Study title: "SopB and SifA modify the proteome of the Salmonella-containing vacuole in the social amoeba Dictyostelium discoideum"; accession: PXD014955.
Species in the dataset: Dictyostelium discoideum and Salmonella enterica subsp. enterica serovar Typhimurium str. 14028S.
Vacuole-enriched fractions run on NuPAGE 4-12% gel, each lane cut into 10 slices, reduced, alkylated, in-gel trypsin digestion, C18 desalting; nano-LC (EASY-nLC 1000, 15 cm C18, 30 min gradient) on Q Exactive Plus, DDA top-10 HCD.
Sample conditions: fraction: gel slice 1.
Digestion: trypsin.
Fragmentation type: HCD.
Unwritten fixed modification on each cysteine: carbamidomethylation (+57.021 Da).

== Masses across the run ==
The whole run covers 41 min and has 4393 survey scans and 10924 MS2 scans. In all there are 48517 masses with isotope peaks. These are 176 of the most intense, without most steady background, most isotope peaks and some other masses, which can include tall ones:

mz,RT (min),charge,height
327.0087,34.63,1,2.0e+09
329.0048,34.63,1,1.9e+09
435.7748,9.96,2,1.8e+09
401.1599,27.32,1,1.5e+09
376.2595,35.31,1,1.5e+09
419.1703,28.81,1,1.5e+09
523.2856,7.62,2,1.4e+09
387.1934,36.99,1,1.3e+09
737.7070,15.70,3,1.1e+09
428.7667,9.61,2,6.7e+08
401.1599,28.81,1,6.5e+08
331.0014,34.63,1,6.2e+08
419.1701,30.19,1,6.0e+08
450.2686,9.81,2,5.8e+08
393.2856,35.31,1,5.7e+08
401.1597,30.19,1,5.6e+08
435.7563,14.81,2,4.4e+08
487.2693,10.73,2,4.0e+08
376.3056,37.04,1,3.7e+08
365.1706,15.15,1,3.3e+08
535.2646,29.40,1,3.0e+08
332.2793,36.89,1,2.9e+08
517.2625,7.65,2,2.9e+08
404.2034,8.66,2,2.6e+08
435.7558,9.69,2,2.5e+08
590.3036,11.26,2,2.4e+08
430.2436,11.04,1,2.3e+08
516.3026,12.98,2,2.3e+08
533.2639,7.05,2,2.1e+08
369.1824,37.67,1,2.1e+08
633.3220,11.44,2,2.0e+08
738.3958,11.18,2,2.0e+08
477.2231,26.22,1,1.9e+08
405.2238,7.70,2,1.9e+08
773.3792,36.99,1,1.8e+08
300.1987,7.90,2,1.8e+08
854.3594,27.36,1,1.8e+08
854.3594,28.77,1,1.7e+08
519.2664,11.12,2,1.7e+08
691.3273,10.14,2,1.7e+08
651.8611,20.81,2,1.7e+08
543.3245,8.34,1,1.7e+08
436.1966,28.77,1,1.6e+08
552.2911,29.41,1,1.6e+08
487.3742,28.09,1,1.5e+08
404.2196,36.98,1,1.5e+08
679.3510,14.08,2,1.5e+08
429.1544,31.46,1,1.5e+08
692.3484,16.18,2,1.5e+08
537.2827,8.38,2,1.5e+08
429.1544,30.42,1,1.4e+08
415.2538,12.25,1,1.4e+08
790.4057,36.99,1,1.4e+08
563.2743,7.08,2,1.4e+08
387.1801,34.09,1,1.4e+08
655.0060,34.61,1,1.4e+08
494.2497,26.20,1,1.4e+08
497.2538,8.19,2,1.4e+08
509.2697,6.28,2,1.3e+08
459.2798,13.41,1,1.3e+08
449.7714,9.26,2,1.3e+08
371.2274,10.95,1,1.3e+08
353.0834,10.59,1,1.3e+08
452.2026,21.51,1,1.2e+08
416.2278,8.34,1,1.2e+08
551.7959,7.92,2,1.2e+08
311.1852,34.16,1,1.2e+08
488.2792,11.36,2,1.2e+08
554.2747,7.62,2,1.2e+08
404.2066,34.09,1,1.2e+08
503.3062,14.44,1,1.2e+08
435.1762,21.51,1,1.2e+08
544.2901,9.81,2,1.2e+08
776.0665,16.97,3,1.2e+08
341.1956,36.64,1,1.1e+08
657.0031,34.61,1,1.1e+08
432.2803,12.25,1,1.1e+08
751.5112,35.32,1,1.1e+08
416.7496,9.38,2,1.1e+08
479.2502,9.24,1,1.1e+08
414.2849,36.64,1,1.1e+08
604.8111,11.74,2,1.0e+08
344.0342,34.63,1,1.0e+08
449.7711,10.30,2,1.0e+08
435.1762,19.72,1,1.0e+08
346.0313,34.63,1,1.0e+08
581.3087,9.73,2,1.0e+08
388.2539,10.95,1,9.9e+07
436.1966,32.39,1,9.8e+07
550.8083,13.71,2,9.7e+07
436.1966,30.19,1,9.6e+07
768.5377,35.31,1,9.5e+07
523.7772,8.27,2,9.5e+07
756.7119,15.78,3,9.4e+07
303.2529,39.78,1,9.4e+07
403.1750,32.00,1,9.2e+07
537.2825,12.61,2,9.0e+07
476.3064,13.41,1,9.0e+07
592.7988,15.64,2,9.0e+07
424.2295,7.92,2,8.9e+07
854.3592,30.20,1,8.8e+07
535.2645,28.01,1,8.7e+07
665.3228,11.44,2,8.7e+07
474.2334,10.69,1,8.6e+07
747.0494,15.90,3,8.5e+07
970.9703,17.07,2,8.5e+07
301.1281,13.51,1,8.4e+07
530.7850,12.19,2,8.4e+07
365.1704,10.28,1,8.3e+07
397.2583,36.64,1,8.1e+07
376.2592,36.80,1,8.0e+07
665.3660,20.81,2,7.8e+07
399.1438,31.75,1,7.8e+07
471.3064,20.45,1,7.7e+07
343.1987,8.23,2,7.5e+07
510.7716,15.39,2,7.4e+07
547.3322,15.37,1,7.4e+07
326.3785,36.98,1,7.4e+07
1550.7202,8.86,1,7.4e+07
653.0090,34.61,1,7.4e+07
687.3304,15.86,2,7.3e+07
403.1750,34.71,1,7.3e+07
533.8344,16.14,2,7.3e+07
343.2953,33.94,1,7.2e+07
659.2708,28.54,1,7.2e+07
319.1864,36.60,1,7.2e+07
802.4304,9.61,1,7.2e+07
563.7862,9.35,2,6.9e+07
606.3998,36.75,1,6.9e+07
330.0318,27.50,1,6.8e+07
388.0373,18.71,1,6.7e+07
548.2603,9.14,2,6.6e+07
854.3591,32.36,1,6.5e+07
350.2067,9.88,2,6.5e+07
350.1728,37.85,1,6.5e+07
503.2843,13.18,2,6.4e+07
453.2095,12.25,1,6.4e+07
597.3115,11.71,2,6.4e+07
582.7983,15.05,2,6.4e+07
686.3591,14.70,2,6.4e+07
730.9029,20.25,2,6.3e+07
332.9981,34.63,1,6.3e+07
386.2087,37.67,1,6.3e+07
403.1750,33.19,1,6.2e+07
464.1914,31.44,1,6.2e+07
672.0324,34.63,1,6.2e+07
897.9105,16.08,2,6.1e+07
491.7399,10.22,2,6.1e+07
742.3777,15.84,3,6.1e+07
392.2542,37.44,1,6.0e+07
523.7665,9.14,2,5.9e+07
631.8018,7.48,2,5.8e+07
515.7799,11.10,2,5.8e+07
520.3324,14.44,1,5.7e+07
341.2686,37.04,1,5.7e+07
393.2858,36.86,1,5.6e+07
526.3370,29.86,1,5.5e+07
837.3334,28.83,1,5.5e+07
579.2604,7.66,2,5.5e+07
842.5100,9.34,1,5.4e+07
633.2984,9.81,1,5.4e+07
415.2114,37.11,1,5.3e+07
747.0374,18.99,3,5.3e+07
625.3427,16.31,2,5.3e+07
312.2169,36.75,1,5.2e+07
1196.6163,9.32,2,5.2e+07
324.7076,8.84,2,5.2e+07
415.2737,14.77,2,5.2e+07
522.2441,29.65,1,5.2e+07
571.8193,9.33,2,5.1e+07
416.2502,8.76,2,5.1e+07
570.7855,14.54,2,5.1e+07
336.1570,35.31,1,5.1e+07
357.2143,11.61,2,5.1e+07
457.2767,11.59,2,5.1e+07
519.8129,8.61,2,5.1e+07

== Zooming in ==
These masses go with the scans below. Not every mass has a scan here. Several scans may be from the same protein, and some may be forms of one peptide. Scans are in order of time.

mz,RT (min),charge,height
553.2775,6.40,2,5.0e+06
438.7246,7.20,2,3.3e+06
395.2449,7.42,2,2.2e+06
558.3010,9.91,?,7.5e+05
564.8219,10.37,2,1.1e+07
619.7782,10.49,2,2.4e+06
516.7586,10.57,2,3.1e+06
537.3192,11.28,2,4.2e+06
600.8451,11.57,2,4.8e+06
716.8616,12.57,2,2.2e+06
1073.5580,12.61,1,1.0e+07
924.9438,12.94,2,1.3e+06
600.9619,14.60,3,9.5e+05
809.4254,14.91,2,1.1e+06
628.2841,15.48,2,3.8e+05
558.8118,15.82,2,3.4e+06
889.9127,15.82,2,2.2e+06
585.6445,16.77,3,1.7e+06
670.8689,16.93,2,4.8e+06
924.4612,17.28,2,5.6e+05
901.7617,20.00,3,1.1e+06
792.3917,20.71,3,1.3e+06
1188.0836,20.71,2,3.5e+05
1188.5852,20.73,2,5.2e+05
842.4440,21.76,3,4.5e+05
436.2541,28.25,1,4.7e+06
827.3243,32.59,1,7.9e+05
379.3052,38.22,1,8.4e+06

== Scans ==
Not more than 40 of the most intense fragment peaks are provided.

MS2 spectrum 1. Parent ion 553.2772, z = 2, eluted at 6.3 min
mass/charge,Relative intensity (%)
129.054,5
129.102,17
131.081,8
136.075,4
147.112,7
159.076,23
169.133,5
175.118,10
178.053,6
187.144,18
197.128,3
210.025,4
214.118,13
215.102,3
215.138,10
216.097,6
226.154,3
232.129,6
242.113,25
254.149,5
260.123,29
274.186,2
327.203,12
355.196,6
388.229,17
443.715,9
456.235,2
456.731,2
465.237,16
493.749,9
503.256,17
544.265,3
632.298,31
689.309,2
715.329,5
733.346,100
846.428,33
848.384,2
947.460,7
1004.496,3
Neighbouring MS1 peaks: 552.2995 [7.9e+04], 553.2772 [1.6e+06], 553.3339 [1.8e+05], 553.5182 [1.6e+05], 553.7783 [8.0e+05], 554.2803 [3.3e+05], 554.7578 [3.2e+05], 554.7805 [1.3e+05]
Peptide candidates:
#1 TGTLTEDNVR, probability 0.99
What each peak is:
* 733.346 = y6
* 846.428 = y7
* 632.298 = y5
* 260.123 = b3
* 242.113 = b3-H2O
* 159.076 = b2
* 187.144 = int(TL-CO)
* 503.256 = y4
* 388.229 = y3
* 465.237 = y8-H2O++
* 214.118 = int(NV)
* 175.118 = y1
* 215.138 = int(TL)
* 493.749 = y9-H2O++
* 131.081 = a2
* 355.196 = b4-H2O
* 232.129 = a3
* 715.329 = y6-H2O
* 544.265 = precursor-H2O++
* 1004.496 = y9
* 197.128 = int(TL-H2O)
* 274.186 = y2

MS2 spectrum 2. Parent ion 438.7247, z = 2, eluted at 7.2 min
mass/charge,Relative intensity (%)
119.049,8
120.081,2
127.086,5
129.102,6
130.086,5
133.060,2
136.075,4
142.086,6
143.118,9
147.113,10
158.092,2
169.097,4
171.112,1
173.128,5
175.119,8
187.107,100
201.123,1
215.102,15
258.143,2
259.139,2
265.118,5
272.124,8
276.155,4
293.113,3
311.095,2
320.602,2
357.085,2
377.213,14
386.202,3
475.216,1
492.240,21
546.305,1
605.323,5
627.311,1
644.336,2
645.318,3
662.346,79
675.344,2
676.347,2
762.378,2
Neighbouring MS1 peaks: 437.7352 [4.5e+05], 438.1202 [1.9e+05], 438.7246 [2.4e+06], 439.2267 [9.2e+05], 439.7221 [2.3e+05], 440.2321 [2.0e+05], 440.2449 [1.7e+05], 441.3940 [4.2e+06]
Peptide candidates:
#1 DVGIDTTR, probability 0.90
What each peak is:
* 187.107 = a2
* 662.346 = y6
* 492.240 = y4
* 215.102 = b2
* 377.213 = y3
* 143.118 = int(GI-CO)
* 272.124 = b3
* 175.119 = y1
* 605.323 = y5
* 645.318 = y6-NH3
* 259.139 = y2-NH3
* 644.336 = y6-H2O
* 158.092 = y1-NH3
* 171.112 = int(GI)
* 475.216 = y4-NH3

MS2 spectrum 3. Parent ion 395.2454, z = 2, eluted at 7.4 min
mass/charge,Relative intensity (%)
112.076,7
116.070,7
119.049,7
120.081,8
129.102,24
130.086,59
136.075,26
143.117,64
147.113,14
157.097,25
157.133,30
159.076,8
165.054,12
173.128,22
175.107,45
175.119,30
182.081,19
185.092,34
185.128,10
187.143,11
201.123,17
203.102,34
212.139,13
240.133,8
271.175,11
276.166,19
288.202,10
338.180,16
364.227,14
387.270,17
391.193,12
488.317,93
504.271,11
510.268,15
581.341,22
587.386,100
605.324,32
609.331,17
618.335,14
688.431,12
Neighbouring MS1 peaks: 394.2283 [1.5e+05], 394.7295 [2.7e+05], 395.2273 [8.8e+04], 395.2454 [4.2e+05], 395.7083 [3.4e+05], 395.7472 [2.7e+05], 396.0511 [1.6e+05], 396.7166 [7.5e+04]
Peptide candidates:
#1 TTVTVLR, probability 0.99
What each peak is:
* 587.386 = y5
* 488.317 = y4
* 175.107 = a2
* 203.102 = b2
* 185.092 = b2-H2O
* 175.119 = y1
* 173.128 = int(TV-CO)
* 201.123 = int(TV)
* 387.270 = y3
* 688.431 = y6
* 271.175 = y2-NH3
* 288.202 = y2

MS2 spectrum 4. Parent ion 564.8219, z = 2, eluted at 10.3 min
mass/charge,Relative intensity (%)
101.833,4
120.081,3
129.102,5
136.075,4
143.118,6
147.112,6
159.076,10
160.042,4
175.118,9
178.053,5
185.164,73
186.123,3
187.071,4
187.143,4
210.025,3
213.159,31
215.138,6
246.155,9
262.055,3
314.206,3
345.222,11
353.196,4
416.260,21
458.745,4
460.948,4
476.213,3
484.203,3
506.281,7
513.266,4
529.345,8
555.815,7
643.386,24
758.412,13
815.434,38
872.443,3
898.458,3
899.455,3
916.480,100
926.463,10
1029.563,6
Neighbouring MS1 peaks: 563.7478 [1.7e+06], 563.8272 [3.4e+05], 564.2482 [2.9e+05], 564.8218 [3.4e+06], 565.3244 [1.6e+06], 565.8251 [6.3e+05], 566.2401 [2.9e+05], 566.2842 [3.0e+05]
Peptide candidates:
#1 VLTGDNLAVAR, probability 0.99
What each peak is:
* 916.480 = y9
* 185.164 = a2
* 815.434 = y8
* 213.159 = b2
* 643.386 = y6
* 416.260 = y4
* 758.412 = y7
* 345.222 = y3
* 159.076 = int(TG)
* 246.155 = y2
* 175.118 = y1
* 529.345 = y5
* 506.281 = y10-H2O++
* 555.815 = precursor-H2O++
* 1029.563 = y10
* 215.138 = int(LT)
* 458.745 = y9++
* 187.143 = int(LT-CO)
* 899.455 = y9-NH3
* 314.206 = b3

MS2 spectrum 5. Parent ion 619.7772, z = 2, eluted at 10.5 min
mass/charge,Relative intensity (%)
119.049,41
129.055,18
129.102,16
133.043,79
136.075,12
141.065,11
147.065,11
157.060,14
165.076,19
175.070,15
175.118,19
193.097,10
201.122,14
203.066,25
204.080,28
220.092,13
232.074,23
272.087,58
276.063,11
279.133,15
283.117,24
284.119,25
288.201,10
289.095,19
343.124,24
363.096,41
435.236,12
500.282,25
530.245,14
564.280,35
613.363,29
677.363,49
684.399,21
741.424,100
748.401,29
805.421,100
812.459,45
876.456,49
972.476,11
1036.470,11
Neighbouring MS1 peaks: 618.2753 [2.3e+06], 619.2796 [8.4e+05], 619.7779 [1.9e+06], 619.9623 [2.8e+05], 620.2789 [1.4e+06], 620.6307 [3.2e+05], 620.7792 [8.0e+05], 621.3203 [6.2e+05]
Peptide candidates:
#1 SDCAGAIEM[Oxidation]LR, probability 0.99
What each peak is:
* 741.424 = y7-CH4SO
* 805.421 = y7
* 133.043 = immonium C(cam)
* 677.363 = y5
* 876.456 = y8
* 812.459 = y8-CH4SO
* 363.096 = b3
* 564.280 = y4
* 613.363 = y5-CH4SO
* 748.401 = y6
* 203.066 = b2
* 500.282 = y4-CH4SO
* 684.399 = y6-CH4SO
* 175.118 = y1
* 289.095 = int(CAG)
* 175.070 = a2
* 435.236 = y3
* 288.201 = y2

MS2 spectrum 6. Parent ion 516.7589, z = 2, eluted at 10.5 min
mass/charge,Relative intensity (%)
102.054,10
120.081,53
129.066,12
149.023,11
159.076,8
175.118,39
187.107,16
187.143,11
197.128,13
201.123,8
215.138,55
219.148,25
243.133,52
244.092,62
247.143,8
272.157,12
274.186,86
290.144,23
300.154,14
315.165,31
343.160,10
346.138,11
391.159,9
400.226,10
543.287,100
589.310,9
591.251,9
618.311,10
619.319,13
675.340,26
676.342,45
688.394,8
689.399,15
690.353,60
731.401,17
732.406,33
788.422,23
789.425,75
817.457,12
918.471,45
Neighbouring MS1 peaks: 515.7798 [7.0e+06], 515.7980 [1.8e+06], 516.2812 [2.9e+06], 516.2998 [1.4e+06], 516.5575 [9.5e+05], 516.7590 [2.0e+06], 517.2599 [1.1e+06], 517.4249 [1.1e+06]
Peptide candidates:
#1 AGDVFPGDVR, probability 0.99
What each peak is:
* 543.287 = y5
* 274.186 = y2
* 789.425 = y7
* 244.092 = b3
* 690.353 = y6
* 120.081 = immonium F
* 175.118 = y1
* 315.165 = a4
* 219.148 = int(VF-CO)
* 129.066 = b2
* 343.160 = b4
* 247.143 = int(VF)

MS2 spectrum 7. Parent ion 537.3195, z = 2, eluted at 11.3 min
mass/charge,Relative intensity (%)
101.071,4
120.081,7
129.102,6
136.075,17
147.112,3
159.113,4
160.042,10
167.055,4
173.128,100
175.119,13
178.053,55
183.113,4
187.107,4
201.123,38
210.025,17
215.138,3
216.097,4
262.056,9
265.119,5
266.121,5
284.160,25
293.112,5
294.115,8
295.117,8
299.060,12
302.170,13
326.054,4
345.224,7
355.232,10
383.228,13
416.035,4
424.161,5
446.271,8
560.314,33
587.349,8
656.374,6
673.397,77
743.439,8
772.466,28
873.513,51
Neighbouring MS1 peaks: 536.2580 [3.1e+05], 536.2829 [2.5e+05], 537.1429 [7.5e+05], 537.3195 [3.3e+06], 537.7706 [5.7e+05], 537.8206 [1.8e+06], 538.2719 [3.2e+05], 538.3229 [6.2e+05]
Peptide candidates:
#1 SLTVINTAVR, probability 0.99
What each peak is:
* 173.128 = a2
* 673.397 = y6
* 873.513 = y8
* 201.123 = b2
* 560.314 = y5
* 772.466 = y7
* 284.160 = b3-H2O
* 302.170 = b3
* 383.228 = b4-H2O
* 175.119 = y1
* 446.271 = y4
* 345.224 = y3
* 656.374 = y6-NH3
* 216.097 = int(NT)
* 183.113 = b2-H2O
* 215.138 = int(LT)

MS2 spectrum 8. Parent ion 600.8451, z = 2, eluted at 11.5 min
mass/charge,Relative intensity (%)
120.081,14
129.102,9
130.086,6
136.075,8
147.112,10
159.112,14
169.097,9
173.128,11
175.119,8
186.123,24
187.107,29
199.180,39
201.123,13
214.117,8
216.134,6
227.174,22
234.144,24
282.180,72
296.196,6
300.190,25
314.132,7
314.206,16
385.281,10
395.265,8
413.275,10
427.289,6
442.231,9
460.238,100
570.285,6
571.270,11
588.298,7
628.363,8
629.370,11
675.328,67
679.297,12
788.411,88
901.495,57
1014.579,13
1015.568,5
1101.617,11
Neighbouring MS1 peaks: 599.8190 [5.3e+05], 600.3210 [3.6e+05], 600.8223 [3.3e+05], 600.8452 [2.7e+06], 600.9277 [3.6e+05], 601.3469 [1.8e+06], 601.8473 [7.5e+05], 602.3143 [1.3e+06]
Peptide candidates:
#1 VSIILSQPESK, probability 0.99
What each peak is:
* 460.238 = y4
* 788.411 = y7
* 282.180 = b3-H2O
* 675.328 = y6
* 901.495 = y8
* 199.180 = int(II-CO)
* 187.107 = b2
* 300.190 = b3
* 234.144 = y2
* 227.174 = int(II)
* 314.206 = int(SII)
* 159.112 = a2
* 201.123 = int(SI)
* 1014.579 = y9
* 173.128 = int(SI-CO)
* 1101.617 = y10
* 571.270 = y5-NH3
* 385.281 = a4
* 147.112 = y1
* 413.275 = b4
* 129.102 = y1-H2O
* 169.097 = b2-H2O
* 442.231 = y4-H2O
* 395.265 = b4-H2O
* 314.132 = int(PES)
* 588.298 = y5
* 570.285 = y5-H2O
* 427.289 = int(SIIL)
* 216.134 = y2-H2O
* 296.196 = int(SII-H2O)
* 130.086 = y1-NH3

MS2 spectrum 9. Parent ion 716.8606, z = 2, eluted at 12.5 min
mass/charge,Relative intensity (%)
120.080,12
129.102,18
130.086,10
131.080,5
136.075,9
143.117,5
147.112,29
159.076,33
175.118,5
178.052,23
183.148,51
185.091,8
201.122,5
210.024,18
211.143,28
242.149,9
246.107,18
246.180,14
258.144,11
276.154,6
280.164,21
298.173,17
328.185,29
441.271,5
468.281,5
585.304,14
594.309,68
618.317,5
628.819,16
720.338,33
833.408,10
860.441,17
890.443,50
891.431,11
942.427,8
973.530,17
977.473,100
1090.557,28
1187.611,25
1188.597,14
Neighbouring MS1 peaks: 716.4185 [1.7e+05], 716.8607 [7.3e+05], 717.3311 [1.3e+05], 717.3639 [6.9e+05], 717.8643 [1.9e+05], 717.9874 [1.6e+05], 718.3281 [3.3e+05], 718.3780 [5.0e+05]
Peptide candidates:
#1 TGSPLSGLSEEEVK, probability 0.99
What each peak is:
* 977.473 = y9
* 594.309 = y11++
* 183.148 = int(PL-CO)
* 890.443 = y8
* 159.076 = b2
* 720.338 = y6
* 147.112 = y1
* 211.143 = int(PL)
* 1090.557 = y10
* 1187.611 = y11
* 280.164 = int(SPL-H2O)
* 129.102 = y1-H2O
* 246.107 = b3
* 298.173 = int(SPL)
* 628.819 = y12-H2O++
* 585.304 = y11-H2O++
* 246.180 = y2
* 258.144 = int(LSG)
* 130.086 = y1-NH3
* 185.091 = int(SP)
* 201.122 = int(LS)
* 131.080 = a2
* 468.281 = int(PLSGL)

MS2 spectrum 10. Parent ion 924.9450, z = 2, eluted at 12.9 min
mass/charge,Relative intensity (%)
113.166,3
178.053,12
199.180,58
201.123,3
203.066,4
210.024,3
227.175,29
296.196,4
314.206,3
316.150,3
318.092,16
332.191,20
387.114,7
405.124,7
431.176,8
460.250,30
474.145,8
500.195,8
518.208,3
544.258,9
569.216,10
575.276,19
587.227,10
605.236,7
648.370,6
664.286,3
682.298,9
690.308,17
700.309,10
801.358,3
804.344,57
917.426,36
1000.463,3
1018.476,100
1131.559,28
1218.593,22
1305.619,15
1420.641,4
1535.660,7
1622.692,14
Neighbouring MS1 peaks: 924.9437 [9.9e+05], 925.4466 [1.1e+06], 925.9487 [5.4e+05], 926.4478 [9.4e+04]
Peptide candidates:
#1 LLSDDSSITINDDGAGGAK, probability 0.99
What each peak is:
* 1018.476 = y11
* 199.180 = a2
* 804.344 = y9
* 917.426 = y10
* 460.250 = y6
* 227.175 = b2
* 1131.559 = y12
* 1218.593 = y13
* 332.191 = y4
* 575.276 = y7
* 690.308 = y8
* 318.092 = int(SDD)
* 1305.619 = y14
* 700.309 = b7-H2O
* 544.258 = b5
* 431.176 = int(LSDD)
* 405.124 = int(SDDS)
* 203.066 = int(SD)
* 296.196 = b3-H2O
* 1420.641 = y15
* 201.123 = y2-NH3
* 314.206 = b3
* 316.150 = int(LSD)
* 1000.463 = y11-H2O

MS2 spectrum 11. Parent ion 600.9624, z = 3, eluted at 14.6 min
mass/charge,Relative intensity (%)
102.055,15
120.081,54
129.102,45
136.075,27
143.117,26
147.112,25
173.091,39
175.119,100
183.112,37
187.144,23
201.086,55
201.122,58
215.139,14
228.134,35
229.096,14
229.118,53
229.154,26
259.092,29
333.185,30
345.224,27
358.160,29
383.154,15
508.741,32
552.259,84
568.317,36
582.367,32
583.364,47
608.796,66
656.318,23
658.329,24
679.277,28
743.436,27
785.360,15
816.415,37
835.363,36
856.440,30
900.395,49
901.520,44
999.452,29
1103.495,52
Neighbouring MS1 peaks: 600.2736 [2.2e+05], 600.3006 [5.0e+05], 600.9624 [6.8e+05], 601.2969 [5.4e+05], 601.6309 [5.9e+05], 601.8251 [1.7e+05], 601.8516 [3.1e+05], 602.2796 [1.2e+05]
Peptide candidates:
#1 GAVEEVLSCCTHLAVR, probability 0.99
What each peak is:
* 175.119 = y1
* 552.259 = y9++
* 608.796 = y10++
* 1103.495 = y9
* 228.134 = b3
* 508.741 = y8++
* 856.440 = y7
* 358.160 = int(VEE)
* 999.452 = y8-NH3
* 345.224 = y3
* 658.329 = y11++
* 102.055 = immonium E

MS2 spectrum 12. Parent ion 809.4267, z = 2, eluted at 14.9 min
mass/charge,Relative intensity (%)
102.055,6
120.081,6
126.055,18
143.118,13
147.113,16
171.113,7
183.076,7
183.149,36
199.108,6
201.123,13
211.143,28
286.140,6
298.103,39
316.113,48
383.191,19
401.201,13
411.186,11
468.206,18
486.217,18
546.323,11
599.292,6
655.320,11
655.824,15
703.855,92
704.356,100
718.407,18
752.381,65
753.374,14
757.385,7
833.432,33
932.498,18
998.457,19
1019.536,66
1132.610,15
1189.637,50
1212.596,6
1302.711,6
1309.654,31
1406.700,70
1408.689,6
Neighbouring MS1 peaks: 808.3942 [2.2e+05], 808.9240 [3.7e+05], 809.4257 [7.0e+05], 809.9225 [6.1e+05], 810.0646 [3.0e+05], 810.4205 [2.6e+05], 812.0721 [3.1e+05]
Peptide candidates:
#1 EADIGISVDTATNIAK, probability 0.90
What each peak is:
* 1019.536 = y10
* 1189.637 = y12
* 316.113 = b3
* 298.103 = b3-H2O
* 833.432 = y8
* 932.498 = y9
* 718.407 = y7
* 486.217 = b5
* 468.206 = b5-H2O
* 147.113 = y1
* 1132.610 = y11
* 201.123 = y2-NH3
* 143.118 = int(IG-CO)
* 546.323 = y5
* 411.186 = b4-H2O
* 183.076 = b2-H2O
* 171.113 = int(IG)
* 102.055 = a1
* 1302.711 = y13
* 599.292 = b6
* 286.140 = int(DIG)

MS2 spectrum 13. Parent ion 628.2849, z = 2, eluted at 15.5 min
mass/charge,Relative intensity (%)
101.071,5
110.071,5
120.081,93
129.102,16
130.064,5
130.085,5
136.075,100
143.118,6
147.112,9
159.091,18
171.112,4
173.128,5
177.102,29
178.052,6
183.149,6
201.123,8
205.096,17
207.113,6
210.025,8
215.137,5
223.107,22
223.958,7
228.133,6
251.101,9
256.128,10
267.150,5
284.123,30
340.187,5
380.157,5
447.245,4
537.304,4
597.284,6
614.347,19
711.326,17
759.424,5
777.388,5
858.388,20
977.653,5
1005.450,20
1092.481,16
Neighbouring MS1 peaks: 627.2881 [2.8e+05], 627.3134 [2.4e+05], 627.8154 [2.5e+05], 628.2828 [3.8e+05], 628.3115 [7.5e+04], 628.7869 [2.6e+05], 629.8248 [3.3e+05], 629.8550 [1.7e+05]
Peptide candidates:
#1 YSFFNSSFQ[Deamidated]K, probability 0.90
What each peak is:
* 136.075 = immonium Y
* 120.081 = immonium F
* 223.107 = a2
* 1005.450 = y8
* 858.388 = y7
* 711.326 = y6
* 1092.481 = y9
* 129.102 = y1-H2O
* 147.112 = y1
* 251.101 = b2
* 597.284 = y5
* 130.085 = y1-NH3
* 380.157 = b3-H2O

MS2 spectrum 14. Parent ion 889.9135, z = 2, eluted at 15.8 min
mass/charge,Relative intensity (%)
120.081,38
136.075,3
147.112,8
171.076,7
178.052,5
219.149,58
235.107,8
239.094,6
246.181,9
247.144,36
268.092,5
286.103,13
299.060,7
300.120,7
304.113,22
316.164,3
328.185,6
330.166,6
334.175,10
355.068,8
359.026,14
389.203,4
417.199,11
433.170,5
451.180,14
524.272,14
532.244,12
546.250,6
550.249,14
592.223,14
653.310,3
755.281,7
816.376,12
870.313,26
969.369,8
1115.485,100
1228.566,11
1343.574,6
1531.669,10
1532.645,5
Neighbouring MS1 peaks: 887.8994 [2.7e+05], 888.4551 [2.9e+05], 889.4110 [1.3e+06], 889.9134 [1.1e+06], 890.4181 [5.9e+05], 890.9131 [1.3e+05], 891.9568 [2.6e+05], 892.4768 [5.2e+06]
Peptide candidates:
#1 VFSTDIPSDYEYDVK at M+1, probability 0.99
What each peak is:
* 1115.485 = y9
* 219.149 = a2
* 120.081 = immonium F
* 247.144 = b2
* 304.113 = int(STD)
* 550.249 = b5
* 524.272 = y4
* 451.180 = int(FSTD)
* 592.223 = int(PSDYE)
* 286.103 = int(STD-H2O)
* 532.244 = b5-H2O
* 816.376 = y6
* 417.199 = int(STDI)
* 1228.566 = y10
* 1531.669 = y13
* 334.175 = b3
* 246.181 = y2
* 147.112 = y1
* 235.107 = int(FS)
* 755.281 = int(PSDYEY)
* 300.120 = int(PSD)
* 330.166 = int(TDI)
* 1532.645 = b13
* 653.310 = y5
* 136.075 = immonium Y
* 316.164 = b3-H2O

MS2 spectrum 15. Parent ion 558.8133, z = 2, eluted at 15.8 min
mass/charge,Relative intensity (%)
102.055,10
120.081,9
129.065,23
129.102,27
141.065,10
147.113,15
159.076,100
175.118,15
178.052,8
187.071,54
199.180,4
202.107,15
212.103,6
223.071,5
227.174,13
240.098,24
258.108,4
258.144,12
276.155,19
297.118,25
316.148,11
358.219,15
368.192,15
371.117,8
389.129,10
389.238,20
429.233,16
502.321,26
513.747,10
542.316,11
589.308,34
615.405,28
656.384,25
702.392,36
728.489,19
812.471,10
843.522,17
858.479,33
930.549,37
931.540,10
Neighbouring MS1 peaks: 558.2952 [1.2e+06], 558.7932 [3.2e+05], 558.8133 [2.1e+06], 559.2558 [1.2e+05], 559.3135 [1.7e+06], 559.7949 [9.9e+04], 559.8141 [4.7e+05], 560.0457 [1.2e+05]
Peptide candidates:
#1 DASDIILLEK, probability 0.99
What each peak is:
* 159.076 = a2
* 187.071 = b2
* 930.549 = y8
* 615.405 = y5
* 129.102 = y1-H2O
* 502.321 = y4
* 389.238 = y3
* 276.155 = y2
* 728.489 = y6
* 843.522 = y7
* 429.233 = int(SDII)
* 147.113 = y1
* 227.174 = int(II)
* 258.144 = y2-H2O
* 316.148 = int(SDI)
* 102.055 = immonium E
* 389.129 = b4
* 371.117 = b4-H2O
* 199.180 = int(II-CO)

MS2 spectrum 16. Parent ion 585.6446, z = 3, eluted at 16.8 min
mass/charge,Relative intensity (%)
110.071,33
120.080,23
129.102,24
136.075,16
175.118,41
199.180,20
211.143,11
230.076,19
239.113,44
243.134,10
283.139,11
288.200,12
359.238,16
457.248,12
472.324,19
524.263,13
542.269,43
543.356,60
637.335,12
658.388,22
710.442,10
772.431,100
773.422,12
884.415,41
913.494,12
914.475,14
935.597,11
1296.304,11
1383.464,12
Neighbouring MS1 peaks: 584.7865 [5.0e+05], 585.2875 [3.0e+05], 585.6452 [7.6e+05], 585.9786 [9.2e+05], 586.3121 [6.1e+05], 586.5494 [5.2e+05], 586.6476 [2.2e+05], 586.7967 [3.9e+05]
Peptide candidates:
#1 HTVGFLGDGVNDALALR, probability 0.99
What each peak is:
* 772.431 = y7
* 543.356 = y5
* 239.113 = b2
* 542.269 = b5
* 884.415 = b9
* 175.118 = y1
* 110.071 = immonium H
* 120.080 = immonium F
* 658.388 = y6
* 472.324 = y4
* 230.076 = int(ND)
* 359.238 = y3
* 524.263 = b5-H2O
* 288.200 = y2
* 637.335 = b6-H2O

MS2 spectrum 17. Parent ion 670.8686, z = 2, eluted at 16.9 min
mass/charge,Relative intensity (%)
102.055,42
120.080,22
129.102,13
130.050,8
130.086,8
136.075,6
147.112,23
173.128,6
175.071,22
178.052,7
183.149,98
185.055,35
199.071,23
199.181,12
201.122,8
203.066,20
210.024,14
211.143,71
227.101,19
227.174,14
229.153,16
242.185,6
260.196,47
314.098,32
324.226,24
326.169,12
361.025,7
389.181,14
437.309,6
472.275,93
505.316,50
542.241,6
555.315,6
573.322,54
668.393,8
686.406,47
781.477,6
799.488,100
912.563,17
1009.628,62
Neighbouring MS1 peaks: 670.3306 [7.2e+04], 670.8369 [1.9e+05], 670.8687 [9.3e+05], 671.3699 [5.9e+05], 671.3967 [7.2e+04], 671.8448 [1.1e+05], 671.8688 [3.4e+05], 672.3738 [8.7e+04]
Peptide candidates:
#1 DSEPILLTPDLK, probability 0.99
What each peak is:
* 799.488 = y7
* 183.149 = int(PI-CO)
* 472.275 = y4
* 211.143 = int(PI)
* 1009.628 = y9
* 573.322 = y5
* 505.316 = y9++
* 686.406 = y6
* 260.196 = y2
* 102.055 = immonium E
* 185.055 = b2-H2O
* 314.098 = b3-H2O
* 324.226 = int(PIL)
* 147.112 = y1
* 175.071 = a2
* 203.066 = b2
* 227.101 = int(EP)
* 227.174 = int(IL)
* 129.102 = y1-H2O
* 199.181 = int(IL-CO)
* 326.169 = int(PDL)
* 668.393 = y6-H2O
* 130.086 = y1-NH3
* 437.309 = int(PILL)
* 555.315 = y5-H2O
* 542.241 = b5
* 781.477 = y7-H2O
* 242.185 = y2-H2O

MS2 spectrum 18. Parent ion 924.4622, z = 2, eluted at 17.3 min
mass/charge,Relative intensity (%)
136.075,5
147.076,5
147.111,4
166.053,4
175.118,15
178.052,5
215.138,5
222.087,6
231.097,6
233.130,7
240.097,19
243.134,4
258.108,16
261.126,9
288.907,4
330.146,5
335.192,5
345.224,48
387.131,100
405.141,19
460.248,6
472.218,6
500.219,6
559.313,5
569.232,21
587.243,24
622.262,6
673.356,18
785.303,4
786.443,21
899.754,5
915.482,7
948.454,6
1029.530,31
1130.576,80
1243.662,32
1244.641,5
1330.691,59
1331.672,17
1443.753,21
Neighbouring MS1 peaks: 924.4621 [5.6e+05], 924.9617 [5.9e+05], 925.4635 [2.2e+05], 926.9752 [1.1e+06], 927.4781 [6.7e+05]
Peptide candidates:
#1 EQM[Oxidation]LSITNELNVDGLR, probability 0.99
What each peak is:
* 387.131 = b3-H2O
* 1130.576 = y10
* 1330.691 = y12
* 345.224 = y3
* 1243.662 = y11
* 1029.530 = y9
* 587.243 = b5-H2O
* 1443.753 = y13
* 786.443 = y7
* 405.141 = b3
* 240.097 = b2-H2O
* 673.356 = y6
* 258.108 = b2
* 175.118 = y1
* 261.126 = int(M[Oxidation]L)
* 233.130 = int(M[Oxidation]L-CO)
* 915.482 = y8
* 500.219 = b4-H2O
* 460.248 = y4
* 215.138 = int(IT)
* 559.313 = y5
* 243.134 = int(EL)

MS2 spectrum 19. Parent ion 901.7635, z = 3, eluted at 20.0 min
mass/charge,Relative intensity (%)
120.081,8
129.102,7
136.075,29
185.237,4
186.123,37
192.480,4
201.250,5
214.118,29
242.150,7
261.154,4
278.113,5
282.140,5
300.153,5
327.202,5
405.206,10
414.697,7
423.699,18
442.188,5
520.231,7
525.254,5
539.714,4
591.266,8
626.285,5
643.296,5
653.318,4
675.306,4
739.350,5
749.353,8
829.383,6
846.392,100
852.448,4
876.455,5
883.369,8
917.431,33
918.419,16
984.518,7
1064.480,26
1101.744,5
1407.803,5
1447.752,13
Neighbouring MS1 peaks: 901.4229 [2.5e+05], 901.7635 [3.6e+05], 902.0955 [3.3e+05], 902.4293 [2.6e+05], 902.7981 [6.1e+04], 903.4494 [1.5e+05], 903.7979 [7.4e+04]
Peptide candidates:
#1 NVLDNSIISYYNNQFAPGTADGSNK at M+1, probability 0.90
What each peak is:
* 846.392 = y9
* 186.123 = a2
* 917.431 = y10
* 136.075 = immonium Y
* 214.118 = b2
* 1064.480 = y11
* 423.699 = y9++
* 405.206 = y4
* 749.353 = y8
* 120.081 = immonium F
* 591.266 = y6
* 520.231 = y5
* 414.697 = y9-H2O++
* 129.102 = y1-H2O
* 829.383 = y9-NH3
* 278.113 = int(YN)
* 643.296 = b6
* 327.202 = b3
* 626.285 = b6-NH3
* 442.188 = int(PGTAD)
* 739.350 = b7-NH3
* 852.448 = b8-NH3
* 675.306 = y7-NH3
* 261.154 = y2

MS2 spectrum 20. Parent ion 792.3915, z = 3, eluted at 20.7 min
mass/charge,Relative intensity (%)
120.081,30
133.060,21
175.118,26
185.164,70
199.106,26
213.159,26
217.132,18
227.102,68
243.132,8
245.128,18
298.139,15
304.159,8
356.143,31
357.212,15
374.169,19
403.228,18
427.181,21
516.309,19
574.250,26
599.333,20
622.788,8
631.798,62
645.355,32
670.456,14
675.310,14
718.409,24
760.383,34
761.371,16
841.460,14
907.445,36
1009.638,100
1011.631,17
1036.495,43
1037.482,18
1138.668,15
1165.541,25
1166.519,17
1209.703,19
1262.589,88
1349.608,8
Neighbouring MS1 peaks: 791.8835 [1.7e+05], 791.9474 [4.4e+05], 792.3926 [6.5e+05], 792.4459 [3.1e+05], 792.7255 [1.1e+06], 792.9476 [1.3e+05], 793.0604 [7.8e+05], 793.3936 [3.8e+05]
Peptide candidates:
#1 VISGIELENASPEEFDELVER, probability 0.99
What each peak is:
* 1262.589 = y10
* 185.164 = a2
* 227.102 = int(PE)
* 631.798 = y10++
* 1036.495 = y8
* 907.445 = y7
* 760.383 = y6
* 645.355 = y5
* 356.143 = int(PEE)
* 120.081 = immonium F
* 175.118 = y1
* 213.159 = b2
* 199.106 = int(PE-CO)
* 1165.541 = y9
* 599.333 = b6
* 516.309 = y4
* 403.228 = y3
* 357.212 = b4
* 675.310 = y11++
* 841.460 = b8
* 1349.608 = y11
* 243.132 = int(IE)
* 622.788 = y10-H2O++
* 304.159 = y2
Probably co-isolated: FPEAEPIEGILLVR, charge 2, m/z 791.95; its peaks: b2 245.128, b3 374.169, b5 574.250, y6 670.456, y9 1009.638

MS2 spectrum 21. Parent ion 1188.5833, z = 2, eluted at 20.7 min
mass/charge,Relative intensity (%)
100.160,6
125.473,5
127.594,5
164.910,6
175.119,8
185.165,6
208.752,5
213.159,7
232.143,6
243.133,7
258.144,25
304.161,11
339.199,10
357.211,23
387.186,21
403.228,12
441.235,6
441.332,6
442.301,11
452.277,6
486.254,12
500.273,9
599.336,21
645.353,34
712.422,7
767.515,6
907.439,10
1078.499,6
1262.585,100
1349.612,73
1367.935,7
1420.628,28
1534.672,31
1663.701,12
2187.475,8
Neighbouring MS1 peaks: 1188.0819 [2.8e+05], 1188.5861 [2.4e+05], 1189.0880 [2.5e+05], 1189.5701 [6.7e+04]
Peptide candidates:
#1 VISGIELENASPEEFDELVER at M+1, probability 0.99
What each peak is:
* 1262.585 = y10
* 1349.612 = y11
* 645.353 = y5
* 258.144 = int(ISG)
* 357.211 = b4
* 599.336 = b6
* 387.186 = int(SGIE)
* 403.228 = y3
* 304.161 = y2
* 907.439 = y7
* 339.199 = b4-H2O
* 175.119 = y1
* 213.159 = b2
* 712.422 = b7
* 243.133 = int(IE)
* 185.165 = a2

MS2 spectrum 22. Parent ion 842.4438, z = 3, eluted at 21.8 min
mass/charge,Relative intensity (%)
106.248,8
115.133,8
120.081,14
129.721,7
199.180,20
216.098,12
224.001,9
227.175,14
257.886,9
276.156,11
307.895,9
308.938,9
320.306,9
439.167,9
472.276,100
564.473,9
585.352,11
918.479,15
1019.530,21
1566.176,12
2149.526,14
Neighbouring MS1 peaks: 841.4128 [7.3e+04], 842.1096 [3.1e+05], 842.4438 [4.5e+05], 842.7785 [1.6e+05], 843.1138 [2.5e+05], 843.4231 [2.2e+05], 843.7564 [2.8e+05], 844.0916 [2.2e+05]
Peptide candidates:
#1 ILESNSLFVSQSSLTGEFLPVEK at M+1, probability 0.90
What each peak is:
* 472.276 = y4
* 1019.530 = y9
* 199.180 = a2
* 918.479 = y8
* 120.081 = immonium F
* 227.175 = b2
* 216.098 = int(SQ)
* 585.352 = y5
* 276.156 = y2

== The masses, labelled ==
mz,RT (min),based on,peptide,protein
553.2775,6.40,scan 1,TGTLTEDNVR,"Magnesium-transporting ATPase, P-type 1 (Q55EN7)"
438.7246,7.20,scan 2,DVGIDTTR,"Magnesium-transporting ATPase, P-type 1 (Q55EN7)"
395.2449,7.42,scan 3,TTVTVLR,"Magnesium-transporting ATPase, P-type 1 (Q55EN7)"
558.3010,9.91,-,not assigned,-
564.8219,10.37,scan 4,VLTGDNLAVAR,"Magnesium-transporting ATPase, P-type 1 (Q55EN7)"
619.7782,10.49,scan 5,SDCAGAIEM[Oxidation]LR,"Magnesium-transporting ATPase, P-type 1 (Q55EN7)"
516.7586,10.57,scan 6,AGDVFPGDVR,"Magnesium-transporting ATPase, P-type 1 (Q55EN7)"
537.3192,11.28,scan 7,SLTVINTAVR,"Magnesium-transporting ATPase, P-type 1 (Q55EN7)"
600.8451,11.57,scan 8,VSIILSQPESK,"Magnesium-transporting ATPase, P-type 1 (Q55EN7)"
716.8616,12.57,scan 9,TGSPLSGLSEEEVK,"Magnesium-transporting ATPase, P-type 1 (Q55EN7)"
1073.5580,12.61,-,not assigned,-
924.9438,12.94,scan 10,LLSDDSSITINDDGAGGAK,"Magnesium-transporting ATPase, P-type 1 (Q55EN7)"
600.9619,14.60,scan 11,GAVEEVLSCCTHLAVR,"Magnesium-transporting ATPase, P-type 1 (Q55EN7)"
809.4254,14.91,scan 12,EADIGISVDTATNIAK,"Magnesium-transporting ATPase, P-type 1 (Q55EN7)"
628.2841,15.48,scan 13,YSFFNSSFQ[Deamidated]K,"Magnesium-transporting ATPase, P-type 1 (Q55EN7)"
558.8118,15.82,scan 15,DASDIILLEK,"Magnesium-transporting ATPase, P-type 1 (Q55EN7)"
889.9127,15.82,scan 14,VFSTDIPSDYEYDVK at M+1,"Magnesium-transporting ATPase, P-type 1 (Q55EN7)"
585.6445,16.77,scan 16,HTVGFLGDGVNDALALR,"Magnesium-transporting ATPase, P-type 1 (Q55EN7)"
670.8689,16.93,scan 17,DSEPILLTPDLK,"Magnesium-transporting ATPase, P-type 1 (Q55EN7)"
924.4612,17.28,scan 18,EQM[Oxidation]LSITNELNVDGLR,"Magnesium-transporting ATPase, P-type 1 (Q55EN7)"
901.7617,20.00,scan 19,NVLDNSIISYYNNQFAPGTADGSNK at M+1,"Magnesium-transporting ATPase, P-type 1 (Q55EN7)"
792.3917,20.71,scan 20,VISGIELENASPEEFDELVER,"Magnesium-transporting ATPase, P-type 1 (Q55EN7)"
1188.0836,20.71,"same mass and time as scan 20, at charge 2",VISGIELENASPEEFDELVER,"Magnesium-transporting ATPase, P-type 1 (Q55EN7)"
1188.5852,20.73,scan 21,VISGIELENASPEEFDELVER at M+1,"Magnesium-transporting ATPase, P-type 1 (Q55EN7)"
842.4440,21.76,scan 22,ILESNSLFVSQSSLTGEFLPVEK at M+1,"Magnesium-transporting ATPase, P-type 1 (Q55EN7)"
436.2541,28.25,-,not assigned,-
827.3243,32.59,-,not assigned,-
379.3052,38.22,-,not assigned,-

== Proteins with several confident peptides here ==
- Scans 1, 2, 3, 4, 5, 6, 7, 8, 9, 10, 11, 12, 13, 14, 15, 16, 17, 18, 19, 20, 21 and 22: 21 peptides of Magnesium-transporting ATPase, P-type 1 (DDB_G0268810, Q55EN7). These scans cover residues 11-29, 84-97, 182-188, 214-246, 398-407, 425-434, 438-462, 501-511, 519-562, 570-584, 604-614, 622-632, 637-665 and 689-741 of its 954 residues.